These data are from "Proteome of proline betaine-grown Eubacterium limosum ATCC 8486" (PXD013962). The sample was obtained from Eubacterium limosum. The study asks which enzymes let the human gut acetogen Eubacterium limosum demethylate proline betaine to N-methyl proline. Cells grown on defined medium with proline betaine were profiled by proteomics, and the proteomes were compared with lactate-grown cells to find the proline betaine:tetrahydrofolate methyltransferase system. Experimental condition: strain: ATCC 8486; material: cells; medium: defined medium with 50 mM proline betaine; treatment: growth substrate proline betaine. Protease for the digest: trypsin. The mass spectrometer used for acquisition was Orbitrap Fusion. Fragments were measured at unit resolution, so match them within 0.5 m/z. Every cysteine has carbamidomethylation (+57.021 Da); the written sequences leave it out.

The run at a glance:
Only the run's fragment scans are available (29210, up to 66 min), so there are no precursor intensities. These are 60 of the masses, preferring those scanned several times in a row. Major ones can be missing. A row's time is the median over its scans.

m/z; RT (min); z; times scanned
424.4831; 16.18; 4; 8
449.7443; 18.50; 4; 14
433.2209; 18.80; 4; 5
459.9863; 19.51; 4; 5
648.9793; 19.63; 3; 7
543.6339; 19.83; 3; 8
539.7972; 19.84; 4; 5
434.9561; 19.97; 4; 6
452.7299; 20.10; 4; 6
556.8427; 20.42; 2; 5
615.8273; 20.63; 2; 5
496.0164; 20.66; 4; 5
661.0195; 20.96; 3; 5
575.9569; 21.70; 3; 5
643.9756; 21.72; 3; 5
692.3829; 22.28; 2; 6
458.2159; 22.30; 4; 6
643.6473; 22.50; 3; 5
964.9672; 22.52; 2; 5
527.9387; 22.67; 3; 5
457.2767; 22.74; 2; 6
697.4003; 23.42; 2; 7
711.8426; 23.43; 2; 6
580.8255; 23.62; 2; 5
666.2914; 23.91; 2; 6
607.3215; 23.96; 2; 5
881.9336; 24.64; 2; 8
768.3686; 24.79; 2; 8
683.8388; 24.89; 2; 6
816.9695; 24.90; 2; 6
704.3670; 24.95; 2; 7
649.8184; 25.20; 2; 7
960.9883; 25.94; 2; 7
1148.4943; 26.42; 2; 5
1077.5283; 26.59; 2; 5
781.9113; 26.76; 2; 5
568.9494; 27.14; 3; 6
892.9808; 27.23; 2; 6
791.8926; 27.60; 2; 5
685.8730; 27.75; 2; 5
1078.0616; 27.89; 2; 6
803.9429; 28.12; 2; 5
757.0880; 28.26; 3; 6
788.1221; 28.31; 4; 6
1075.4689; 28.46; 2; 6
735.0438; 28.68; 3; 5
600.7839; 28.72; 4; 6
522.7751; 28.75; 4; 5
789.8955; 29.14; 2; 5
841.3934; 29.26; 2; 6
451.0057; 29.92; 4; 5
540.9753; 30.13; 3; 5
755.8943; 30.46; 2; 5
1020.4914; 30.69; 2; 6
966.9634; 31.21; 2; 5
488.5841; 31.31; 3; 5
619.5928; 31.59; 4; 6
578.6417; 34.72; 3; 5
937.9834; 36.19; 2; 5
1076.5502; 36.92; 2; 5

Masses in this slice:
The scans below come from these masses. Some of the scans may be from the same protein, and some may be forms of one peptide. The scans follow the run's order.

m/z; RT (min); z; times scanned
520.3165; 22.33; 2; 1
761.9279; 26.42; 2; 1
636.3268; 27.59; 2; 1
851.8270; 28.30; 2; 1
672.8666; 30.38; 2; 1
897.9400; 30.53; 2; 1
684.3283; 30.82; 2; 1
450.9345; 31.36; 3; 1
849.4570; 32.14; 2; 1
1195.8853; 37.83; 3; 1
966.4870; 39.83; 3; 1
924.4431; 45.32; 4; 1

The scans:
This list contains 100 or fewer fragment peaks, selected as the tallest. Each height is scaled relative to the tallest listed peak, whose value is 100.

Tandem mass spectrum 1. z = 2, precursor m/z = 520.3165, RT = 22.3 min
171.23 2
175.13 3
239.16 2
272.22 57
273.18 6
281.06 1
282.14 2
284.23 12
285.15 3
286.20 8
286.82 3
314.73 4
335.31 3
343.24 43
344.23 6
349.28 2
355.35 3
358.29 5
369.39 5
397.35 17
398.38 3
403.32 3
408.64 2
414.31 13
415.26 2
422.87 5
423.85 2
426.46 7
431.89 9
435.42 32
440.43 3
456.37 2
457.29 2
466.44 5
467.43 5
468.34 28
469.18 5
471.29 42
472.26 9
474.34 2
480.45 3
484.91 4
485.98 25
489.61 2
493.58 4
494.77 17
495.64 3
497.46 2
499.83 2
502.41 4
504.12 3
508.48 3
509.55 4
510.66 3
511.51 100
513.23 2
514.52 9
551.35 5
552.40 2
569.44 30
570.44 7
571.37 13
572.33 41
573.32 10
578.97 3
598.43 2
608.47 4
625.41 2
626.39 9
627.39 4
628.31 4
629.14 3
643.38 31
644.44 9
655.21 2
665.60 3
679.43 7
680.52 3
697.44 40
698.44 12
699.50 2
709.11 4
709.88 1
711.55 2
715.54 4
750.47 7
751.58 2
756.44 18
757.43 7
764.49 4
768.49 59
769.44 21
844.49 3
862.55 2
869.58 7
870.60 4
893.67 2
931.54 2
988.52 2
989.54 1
Interpretation: AVILATGAAPR
Certainty: 99%
From: Thioredoxin reductase (B2M23_00635, A0AAC9QR05)
Peaks accounted for:
  171.23 b2
  175.13 y1
  272.22 y2
  284.23 b3
  343.24 y3
  369.39 a4
  397.35 b4
  398.38 b4 iso1
  414.31 y4
  415.26 y4 iso1
  435.42 y9^2
  468.34 b5
  469.18 b5 iso1
  471.29 y5
  472.26 y5 iso1
  511.51 parent-18^2
  551.35 b6-18
  552.40 b6-18 iso1
  569.44 b6
  570.44 b6 iso1
  572.33 y6
  573.32 y6 iso1
  608.47 b7-18
  625.41 y7-18
  626.39 b7
  627.39 b7 iso1
  643.38 y7
  644.44 y7 iso1
  679.43 b8-18
  680.52 b8-18 iso1
  697.44 b8
  698.44 b8 iso1
  750.47 b9-18
  751.58 b9-18 iso1
  756.44 y8
  757.43 y8 iso1
  768.49 b9
  769.44 b9 iso1
  869.58 y9
  870.60 y9 iso1

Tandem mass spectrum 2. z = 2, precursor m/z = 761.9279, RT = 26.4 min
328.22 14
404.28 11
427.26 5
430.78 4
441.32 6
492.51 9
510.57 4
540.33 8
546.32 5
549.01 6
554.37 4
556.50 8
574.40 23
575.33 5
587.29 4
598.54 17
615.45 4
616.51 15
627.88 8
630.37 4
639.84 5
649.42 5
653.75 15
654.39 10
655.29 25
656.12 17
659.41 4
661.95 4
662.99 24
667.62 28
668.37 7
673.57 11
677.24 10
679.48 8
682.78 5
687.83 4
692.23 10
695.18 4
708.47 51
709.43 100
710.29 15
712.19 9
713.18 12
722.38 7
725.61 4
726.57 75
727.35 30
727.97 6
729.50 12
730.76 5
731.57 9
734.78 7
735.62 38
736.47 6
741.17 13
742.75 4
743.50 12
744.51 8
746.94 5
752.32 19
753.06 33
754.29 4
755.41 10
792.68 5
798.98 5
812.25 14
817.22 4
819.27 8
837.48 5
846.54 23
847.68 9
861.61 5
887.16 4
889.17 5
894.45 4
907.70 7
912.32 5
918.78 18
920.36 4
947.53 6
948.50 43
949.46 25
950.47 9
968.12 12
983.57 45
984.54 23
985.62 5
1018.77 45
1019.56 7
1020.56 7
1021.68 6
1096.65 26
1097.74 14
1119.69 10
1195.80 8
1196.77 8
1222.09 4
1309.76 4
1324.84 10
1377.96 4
Interpretation: VVEVLHDDLVTGVK
Certainty: 99%
From: Thioredoxin reductase (B2M23_00635, A0AAC9QR05)
Peaks accounted for:
  328.22 b3
  404.28 y4
  427.26 b4
  492.51 y9^2
  540.33 b5
  549.01 y10^2
  598.54 y11^2 or y6-18
  616.51 y6
  649.42 a6
  659.41 b6-18
  662.99 y12^2
  677.24 b6
  731.57 y7
  753.06 parent-18^2
  846.54 y8
  847.68 y8 iso1
  907.70 b8
  983.57 y9
  984.54 y9 iso1
  1020.56 b9
  1021.68 b9 iso1
  1096.65 y10
  1097.74 y10 iso1
  1119.69 b10
  1195.80 y11
  1324.84 y12

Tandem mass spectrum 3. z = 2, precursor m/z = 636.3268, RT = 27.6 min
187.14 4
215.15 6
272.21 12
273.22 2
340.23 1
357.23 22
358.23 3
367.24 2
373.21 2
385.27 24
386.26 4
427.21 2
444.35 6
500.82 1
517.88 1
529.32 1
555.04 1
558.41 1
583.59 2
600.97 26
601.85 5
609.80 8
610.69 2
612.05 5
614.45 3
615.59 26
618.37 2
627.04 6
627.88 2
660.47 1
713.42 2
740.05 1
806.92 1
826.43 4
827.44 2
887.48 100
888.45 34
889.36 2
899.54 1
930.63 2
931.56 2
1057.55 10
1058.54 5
Interpretation: TLGIPEEDELR
Certainty: 90%
From: Thioredoxin reductase (B2M23_00635, A0AAC9QR05)
Peaks accounted for:
  187.14 a2
  215.15 b2
  272.21 b3
  357.23 a4
  385.27 b4
  386.26 b4 iso1
  444.35 y7^2
  887.48 y7
  888.45 y7 iso1
  1057.55 y9
  1058.54 y9 iso1

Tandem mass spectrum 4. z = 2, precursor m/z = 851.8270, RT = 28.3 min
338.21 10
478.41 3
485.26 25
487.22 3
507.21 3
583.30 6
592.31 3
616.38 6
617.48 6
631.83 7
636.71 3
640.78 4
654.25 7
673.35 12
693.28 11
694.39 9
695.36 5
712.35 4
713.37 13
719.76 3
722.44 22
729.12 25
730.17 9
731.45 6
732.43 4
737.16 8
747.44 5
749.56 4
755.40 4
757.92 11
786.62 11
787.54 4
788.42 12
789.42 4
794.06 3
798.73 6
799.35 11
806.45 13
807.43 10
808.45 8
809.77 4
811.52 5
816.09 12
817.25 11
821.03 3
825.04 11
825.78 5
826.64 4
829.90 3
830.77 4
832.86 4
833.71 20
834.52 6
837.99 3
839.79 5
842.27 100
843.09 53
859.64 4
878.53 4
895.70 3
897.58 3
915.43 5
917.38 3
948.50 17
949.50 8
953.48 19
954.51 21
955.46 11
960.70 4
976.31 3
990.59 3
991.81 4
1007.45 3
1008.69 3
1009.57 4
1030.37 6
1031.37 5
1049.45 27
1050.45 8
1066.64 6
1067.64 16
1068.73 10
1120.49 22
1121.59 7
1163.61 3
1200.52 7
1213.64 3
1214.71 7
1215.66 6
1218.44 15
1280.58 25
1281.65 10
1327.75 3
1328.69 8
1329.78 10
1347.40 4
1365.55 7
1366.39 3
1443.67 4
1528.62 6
Interpretation: GMAYCATCDGMFYR
Certainty: 99%
From: Thioredoxin reductase (B2M23_00635, A0AAC9QR05)
Peaks accounted for:
  338.21 y2
  485.26 y3
  583.30 b5
  616.38 y4
  640.78 y10^2
  654.25 b6
  673.35 y5
  713.37 y11-18^2
  722.44 y11^2
  755.40 b7
  757.92 y12^2
  788.42 y6
  789.42 y6 iso1
  915.43 b8
  948.50 y7
  949.50 y7 iso1
  1030.37 b9
  1049.45 y8
  1050.45 y8 iso1
  1120.49 y9
  1121.59 y9 iso1
  1200.52 b11-18
  1218.44 b11
  1280.58 y10
  1281.65 y10 iso1
  1347.40 b12-18
  1365.55 b12
  1366.39 b12 iso1
  1443.67 y11
  1528.62 b13

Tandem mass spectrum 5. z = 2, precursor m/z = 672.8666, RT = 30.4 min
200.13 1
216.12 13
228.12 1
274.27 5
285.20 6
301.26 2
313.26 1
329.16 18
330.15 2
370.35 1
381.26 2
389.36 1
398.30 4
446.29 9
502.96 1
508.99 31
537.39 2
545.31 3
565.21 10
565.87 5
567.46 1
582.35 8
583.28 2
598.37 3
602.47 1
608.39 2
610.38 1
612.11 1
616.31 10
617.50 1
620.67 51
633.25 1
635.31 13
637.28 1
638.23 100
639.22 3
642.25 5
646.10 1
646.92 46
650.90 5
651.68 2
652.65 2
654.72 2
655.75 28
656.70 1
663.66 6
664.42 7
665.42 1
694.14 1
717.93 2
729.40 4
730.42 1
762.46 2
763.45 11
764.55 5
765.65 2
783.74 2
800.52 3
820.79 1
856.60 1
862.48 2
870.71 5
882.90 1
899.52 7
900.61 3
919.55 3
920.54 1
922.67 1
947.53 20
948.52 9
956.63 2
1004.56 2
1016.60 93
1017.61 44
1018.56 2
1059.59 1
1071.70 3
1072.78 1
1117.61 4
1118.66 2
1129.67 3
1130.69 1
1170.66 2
Interpretation: TNIPGVFAVGDVR
Certainty: 99%
From: Thioredoxin reductase (B2M23_00635, A0AAC9QR05)
Peaks accounted for:
  216.12 b2
  274.27 y2
  301.26 a3
  329.16 b3
  398.30 a4
  446.29 y4
  508.99 y10^2
  545.31 y5
  565.21 y11^2 or b6-17
  582.35 b6
  583.28 b6 iso1
  598.37 y6-18
  616.31 y6
  617.50 y6 iso1
  729.40 b7
  730.42 b7 iso1
  763.45 y7
  764.55 y7 iso1
  800.52 b8
  899.52 b9
  900.61 b9 iso1
  919.55 y9
  920.54 y9 iso1
  1016.60 y10
  1017.61 y10 iso1
  1071.70 b11
  1072.78 b11 iso1
  1129.67 y11
  1130.69 y11 iso1

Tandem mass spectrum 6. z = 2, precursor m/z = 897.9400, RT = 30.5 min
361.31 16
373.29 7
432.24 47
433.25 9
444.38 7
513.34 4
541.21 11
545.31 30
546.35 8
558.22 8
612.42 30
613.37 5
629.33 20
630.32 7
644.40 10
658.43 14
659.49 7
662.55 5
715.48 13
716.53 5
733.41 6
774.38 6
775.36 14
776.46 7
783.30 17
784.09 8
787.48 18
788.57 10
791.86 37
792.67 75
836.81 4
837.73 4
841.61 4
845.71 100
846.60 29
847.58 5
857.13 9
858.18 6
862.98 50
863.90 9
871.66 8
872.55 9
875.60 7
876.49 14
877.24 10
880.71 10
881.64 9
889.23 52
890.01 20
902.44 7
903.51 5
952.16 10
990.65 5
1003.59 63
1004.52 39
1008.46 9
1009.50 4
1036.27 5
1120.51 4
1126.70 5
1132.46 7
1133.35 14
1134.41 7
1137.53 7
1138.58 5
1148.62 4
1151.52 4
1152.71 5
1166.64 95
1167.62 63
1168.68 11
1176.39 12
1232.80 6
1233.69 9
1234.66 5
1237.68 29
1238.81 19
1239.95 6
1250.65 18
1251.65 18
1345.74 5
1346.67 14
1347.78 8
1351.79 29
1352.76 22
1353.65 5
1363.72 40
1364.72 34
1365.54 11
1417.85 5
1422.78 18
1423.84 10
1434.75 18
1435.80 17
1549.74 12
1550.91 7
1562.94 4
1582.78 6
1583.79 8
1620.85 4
Interpretation: IVCANAYTDELIADAR
Certainty: 99%
From: Flavodoxin family protein (B2M23_14270, A0AAC9QYE1)
Peaks accounted for:
  361.31 y3
  373.29 b3
  432.24 y4
  433.25 y4 iso1
  444.38 b4
  541.21 b5-17
  545.31 y5
  546.35 y5 iso1
  558.22 b5
  612.42 b6-17
  613.37 b6-17 iso1
  629.33 b6
  630.32 b6 iso1
  658.43 y6
  659.49 y6 iso1
  774.38 b7-18
  775.36 b7-17
  776.46 b7-17 iso1
  787.48 y7
  788.57 y7 iso1
  791.86 y14^2
  841.61 y15^2
  875.60 b8-18
  876.49 b8-17
  889.23 parent-18^2
  902.44 y8
  903.51 y8 iso1
  1003.59 y9
  1004.52 y9 iso1
  1008.46 b9
  1009.50 b9 iso1
  1120.51 b10-17
  1137.53 b10
  1138.58 b10 iso1
  1148.62 y10-18
  1166.64 y10
  1167.62 y10 iso1
  1233.69 b11-17
  1234.66 b11-17 iso1
  1237.68 y11
  1238.81 y11 iso1
  1250.65 b11
  1345.74 b12-18
  1346.67 b12-17
  1347.78 b12-17 iso1
  1351.79 y12
  1352.76 y12 iso1
  1363.72 b12
  1364.72 b12 iso1
  1417.85 b13-17
  1422.78 y13
  1423.84 y13 iso1
  1434.75 b13
  1435.80 b13 iso1
  1549.74 b14
  1550.91 b14 iso1
  1582.78 y14
  1620.85 b15

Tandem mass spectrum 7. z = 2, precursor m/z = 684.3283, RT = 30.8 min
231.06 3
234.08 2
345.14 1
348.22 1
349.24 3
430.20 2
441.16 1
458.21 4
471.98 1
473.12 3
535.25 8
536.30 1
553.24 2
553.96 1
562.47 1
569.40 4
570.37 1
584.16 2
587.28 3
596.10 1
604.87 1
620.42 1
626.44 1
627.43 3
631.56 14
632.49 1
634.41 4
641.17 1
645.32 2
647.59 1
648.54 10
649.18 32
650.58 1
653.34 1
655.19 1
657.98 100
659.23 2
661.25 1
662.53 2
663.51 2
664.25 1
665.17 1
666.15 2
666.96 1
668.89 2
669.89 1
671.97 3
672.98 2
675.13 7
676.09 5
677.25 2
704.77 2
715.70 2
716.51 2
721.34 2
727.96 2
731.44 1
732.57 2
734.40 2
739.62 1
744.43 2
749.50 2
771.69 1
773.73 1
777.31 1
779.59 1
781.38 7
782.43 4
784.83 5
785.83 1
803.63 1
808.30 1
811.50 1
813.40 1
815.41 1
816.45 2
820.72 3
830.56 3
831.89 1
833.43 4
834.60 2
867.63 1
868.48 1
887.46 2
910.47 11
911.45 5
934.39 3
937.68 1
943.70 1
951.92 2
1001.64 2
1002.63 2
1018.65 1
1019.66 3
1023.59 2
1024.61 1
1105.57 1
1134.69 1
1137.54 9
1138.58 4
Interpretation: TENIEFVWDSK
Certainty: 99%
From: Thioredoxin reductase (B2M23_00635, A0AAC9QR05)
Peaks accounted for:
  231.06 b2
  349.24 y3
  430.20 a4
  458.21 b4
  535.25 y4
  536.30 y4 iso1
  587.28 b5
  634.41 y5
  781.38 y6
  782.43 y6 iso1
  816.45 b7-17
  833.43 b7
  834.60 b7 iso1
  910.47 y7
  911.45 y7 iso1
  1137.54 y9
  1138.58 y9 iso1

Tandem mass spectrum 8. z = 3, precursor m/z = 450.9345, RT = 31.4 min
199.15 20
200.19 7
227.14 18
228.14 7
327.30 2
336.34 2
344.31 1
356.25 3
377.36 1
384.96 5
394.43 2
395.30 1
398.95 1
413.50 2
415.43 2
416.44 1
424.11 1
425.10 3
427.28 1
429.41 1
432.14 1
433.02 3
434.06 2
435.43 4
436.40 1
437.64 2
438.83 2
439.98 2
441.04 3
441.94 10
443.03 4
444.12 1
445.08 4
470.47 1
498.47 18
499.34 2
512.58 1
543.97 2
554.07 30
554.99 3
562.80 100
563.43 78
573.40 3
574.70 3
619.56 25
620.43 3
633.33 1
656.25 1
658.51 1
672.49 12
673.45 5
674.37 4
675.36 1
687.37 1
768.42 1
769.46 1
Interpretation: LLEINPHVFLR
Certainty: 99%
From: HTH lysR-type domain-containing protein (B2M23_03820, A0AAC9W1H4)
Peaks accounted for:
  199.15 a2
  227.14 b2
  356.25 b3
  384.96 y6^2
  435.43 y3
  436.40 y3 iso1
  441.94 y7^2
  445.08 parent-18^3
  498.47 y8^2
  554.07 y9-18^2
  562.80 y9^2
  619.56 y10^2

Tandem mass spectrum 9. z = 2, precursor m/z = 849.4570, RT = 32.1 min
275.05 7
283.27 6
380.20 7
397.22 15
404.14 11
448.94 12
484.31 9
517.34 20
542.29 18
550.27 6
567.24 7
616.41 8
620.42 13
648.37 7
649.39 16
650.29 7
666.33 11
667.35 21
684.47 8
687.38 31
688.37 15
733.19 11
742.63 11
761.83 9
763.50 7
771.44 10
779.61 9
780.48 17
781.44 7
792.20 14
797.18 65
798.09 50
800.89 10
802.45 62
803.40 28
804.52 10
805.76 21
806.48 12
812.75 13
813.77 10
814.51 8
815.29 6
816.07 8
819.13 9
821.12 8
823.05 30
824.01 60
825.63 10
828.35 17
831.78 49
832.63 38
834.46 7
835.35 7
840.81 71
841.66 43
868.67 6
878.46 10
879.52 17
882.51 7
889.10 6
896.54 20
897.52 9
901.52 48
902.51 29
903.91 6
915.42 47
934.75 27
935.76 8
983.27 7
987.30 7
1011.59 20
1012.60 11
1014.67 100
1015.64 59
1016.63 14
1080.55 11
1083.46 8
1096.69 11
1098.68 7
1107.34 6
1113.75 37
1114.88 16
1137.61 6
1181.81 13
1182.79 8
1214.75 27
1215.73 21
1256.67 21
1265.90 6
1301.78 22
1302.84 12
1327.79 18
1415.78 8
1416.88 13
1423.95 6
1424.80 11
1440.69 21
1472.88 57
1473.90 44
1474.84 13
Interpretation: PQGNSTVLVDAVLEGAK
Certainty: 99%
From: Flavodoxin family protein (B2M23_14270, A0AAC9QYE1)
Peaks accounted for:
  283.27 b3
  380.20 b4-17
  397.22 b4
  404.14 y4
  484.31 b5
  517.34 y5
  567.24 b6-18
  616.41 y6
  666.33 b7-18
  667.35 b7-17
  684.47 b7
  687.38 y7
  688.37 y7 iso1
  780.48 b8-17
  781.44 b8-17 iso1
  802.45 y8
  803.40 y8 iso1
  840.81 parent-18^2
  878.46 b9-18
  879.52 b9-17
  896.54 b9
  897.52 b9 iso1
  901.52 y9
  902.51 y9 iso1
  1011.59 b10
  1012.60 b10 iso1
  1014.67 y10
  1015.64 y10 iso1
  1096.69 y11-17
  1113.75 y11
  1114.88 y11 iso1
  1181.81 b12
  1182.79 b12 iso1
  1214.75 y12
  1215.73 y12 iso1
  1301.78 y13
  1302.84 y13 iso1
  1415.78 y14
  1423.95 b14
  1472.88 y15
  1473.90 y15 iso1

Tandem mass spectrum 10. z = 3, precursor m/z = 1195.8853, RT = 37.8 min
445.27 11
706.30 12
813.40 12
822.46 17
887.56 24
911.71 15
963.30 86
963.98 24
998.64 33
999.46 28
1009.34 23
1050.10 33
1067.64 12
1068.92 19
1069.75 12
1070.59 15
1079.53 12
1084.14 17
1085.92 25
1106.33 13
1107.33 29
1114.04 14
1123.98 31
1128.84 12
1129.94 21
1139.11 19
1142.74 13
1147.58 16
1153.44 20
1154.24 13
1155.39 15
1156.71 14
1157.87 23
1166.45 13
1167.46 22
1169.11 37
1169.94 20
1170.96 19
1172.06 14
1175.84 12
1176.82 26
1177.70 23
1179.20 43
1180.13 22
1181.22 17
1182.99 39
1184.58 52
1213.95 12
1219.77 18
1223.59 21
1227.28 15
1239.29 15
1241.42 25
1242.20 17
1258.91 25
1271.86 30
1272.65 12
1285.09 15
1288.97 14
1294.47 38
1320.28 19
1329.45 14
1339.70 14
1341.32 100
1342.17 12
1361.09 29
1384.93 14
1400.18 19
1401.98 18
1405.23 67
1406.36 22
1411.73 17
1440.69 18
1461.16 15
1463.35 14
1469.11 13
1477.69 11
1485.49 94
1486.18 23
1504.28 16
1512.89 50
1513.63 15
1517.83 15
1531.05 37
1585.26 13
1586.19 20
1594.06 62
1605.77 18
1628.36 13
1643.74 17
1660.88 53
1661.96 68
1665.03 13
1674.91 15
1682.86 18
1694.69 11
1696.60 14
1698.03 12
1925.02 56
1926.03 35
Interpretation: VVTVYSQGAPMAGHYVPYFDMSDASFGMMLQ(deam)GK
Certainty: 45%
Other possibilities: VVTVYSQGAPMAGHYVPYFDMSDASFGMMLQGK selected as M+1 (confidence 25%); VVTVYSQ(deam)GAPMAGHYVPYFDMSDASFGMMLQGK (confidence 15%)
From: Flavodoxin family protein (B2M23_14270, A0AAC9QYE1)
Peaks accounted for under the best match:
  887.56 b9-18
  963.30 y17^2
  1070.59 y10
  1157.87 b21^2
  1227.28 y22^2
  1258.91 b23^2
  1294.47 b24^2
  1341.32 y24^2
  1405.23 y26^2
  1469.11 y27^2
  1512.89 y28^2
  1594.06 y29^2
  1643.74 y30^2
  1660.88 b16
  1661.96 b16 iso1
  1682.86 b31-18^2
  1694.69 y31^2

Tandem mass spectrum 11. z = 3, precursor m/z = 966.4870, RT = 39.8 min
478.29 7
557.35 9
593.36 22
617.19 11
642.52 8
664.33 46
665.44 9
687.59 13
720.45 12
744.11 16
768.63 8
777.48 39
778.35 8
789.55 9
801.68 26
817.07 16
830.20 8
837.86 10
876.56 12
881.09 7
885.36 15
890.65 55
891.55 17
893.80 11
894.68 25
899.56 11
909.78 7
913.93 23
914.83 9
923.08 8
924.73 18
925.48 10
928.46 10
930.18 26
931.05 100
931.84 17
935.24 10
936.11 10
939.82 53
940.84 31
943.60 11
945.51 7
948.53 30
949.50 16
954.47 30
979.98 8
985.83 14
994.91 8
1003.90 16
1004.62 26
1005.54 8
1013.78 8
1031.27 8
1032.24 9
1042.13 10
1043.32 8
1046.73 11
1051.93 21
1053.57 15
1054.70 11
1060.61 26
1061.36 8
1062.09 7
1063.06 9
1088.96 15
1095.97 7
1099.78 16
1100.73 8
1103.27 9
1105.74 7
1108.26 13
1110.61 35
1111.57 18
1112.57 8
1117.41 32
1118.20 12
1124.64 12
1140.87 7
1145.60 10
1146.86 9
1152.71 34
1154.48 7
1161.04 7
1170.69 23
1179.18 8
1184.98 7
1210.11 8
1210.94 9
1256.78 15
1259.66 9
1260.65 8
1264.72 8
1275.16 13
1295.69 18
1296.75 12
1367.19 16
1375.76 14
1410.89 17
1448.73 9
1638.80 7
Interpretation: TPNTDIFKDILDLDGQGYLIADETTK selected as M+1
Certainty: 99%
From: Thioredoxin reductase (B2M23_00635, A0AAC9QR05)
Peaks accounted for:
  478.29 y4
  593.36 y5
  642.52 b6
  664.33 y6
  665.44 y6 iso1
  687.59 b12^2
  744.11 b13^2
  777.48 y7
  778.35 y7 iso1
  801.68 b14^2
  830.20 b15^2
  876.56 y16^2
  890.65 y8
  891.55 y8 iso1
  899.56 b8-18
  1053.57 y9
  1060.61 b19^2
  1108.26 b20-18^2
  1110.61 y10
  1111.57 y10 iso1
  1117.41 b20^2
  1145.60 b10
  1152.71 b21^2
  1184.98 y21^2
  1210.11 b22^2
  1295.69 y12
  1296.75 y12 iso1
  1375.76 b25^2
  1410.89 y13
  1638.80 y15

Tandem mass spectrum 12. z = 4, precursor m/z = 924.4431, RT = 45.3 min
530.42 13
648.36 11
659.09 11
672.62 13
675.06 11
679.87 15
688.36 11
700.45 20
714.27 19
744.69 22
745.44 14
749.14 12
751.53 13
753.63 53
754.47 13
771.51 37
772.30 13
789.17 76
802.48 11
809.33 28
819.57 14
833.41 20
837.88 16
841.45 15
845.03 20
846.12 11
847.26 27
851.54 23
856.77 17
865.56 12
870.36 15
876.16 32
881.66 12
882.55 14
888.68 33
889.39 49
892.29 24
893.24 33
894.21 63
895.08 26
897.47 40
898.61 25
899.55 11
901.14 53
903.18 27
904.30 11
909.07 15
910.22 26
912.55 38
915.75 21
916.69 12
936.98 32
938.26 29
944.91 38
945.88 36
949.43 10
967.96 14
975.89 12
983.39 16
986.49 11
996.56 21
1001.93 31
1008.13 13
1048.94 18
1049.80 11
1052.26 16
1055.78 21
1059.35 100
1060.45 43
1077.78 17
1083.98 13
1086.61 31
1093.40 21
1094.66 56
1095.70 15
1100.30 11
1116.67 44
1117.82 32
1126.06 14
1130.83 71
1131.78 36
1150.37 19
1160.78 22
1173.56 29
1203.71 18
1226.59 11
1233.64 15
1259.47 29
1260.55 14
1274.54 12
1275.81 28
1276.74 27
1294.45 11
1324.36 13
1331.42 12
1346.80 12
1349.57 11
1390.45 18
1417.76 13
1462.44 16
Interpretation: unidentified

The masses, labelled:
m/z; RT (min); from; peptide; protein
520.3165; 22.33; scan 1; AVILATGAAPR; Thioredoxin reductase (A0AAC9QR05)
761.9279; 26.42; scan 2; VVEVLHDDLVTGVK; Thioredoxin reductase (A0AAC9QR05)
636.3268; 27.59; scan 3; TLGIPEEDELR; Thioredoxin reductase (A0AAC9QR05)
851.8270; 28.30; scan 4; GMAYCATCDGMFYR; Thioredoxin reductase (A0AAC9QR05)
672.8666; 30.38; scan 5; TNIPGVFAVGDVR; Thioredoxin reductase (A0AAC9QR05)
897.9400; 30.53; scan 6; IVCANAYTDELIADAR; Flavodoxin family protein (A0AAC9QYE1)
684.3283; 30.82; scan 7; TENIEFVWDSK; Thioredoxin reductase (A0AAC9QR05)
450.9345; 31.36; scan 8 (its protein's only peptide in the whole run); LLEINPHVFLR; HTH lysR-type domain-containing protein (A0AAC9W1H4) (rests on one peptide)
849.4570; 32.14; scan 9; PQGNSTVLVDAVLEGAK; Flavodoxin family protein (A0AAC9QYE1)
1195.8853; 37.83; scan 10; VVTVYSQGAPMAGHYVPYFDMSDASFGMMLQ(deam)GK (uncertain); Flavodoxin family protein (A0AAC9QYE1)
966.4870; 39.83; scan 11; TPNTDIFKDILDLDGQGYLIADETTK selected as M+1; Thioredoxin reductase (A0AAC9QR05)
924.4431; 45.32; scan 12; not assigned; -

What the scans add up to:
- Scans 1, 2, 3, 4, 5, 7 and 11: 7 peptides of Thioredoxin reductase (B2M23_00635, A0AAC9QR05). These scans cover residues 107-128, 131-144, 193-217 and 241-279 of its 311 residues.
- Scans 6, 9 and 10: 3 peptides of Flavodoxin family protein (B2M23_14270, A0AAC9QYE1). These scans cover residues 12-28, 123-155 and 160-175 of its 183 residues.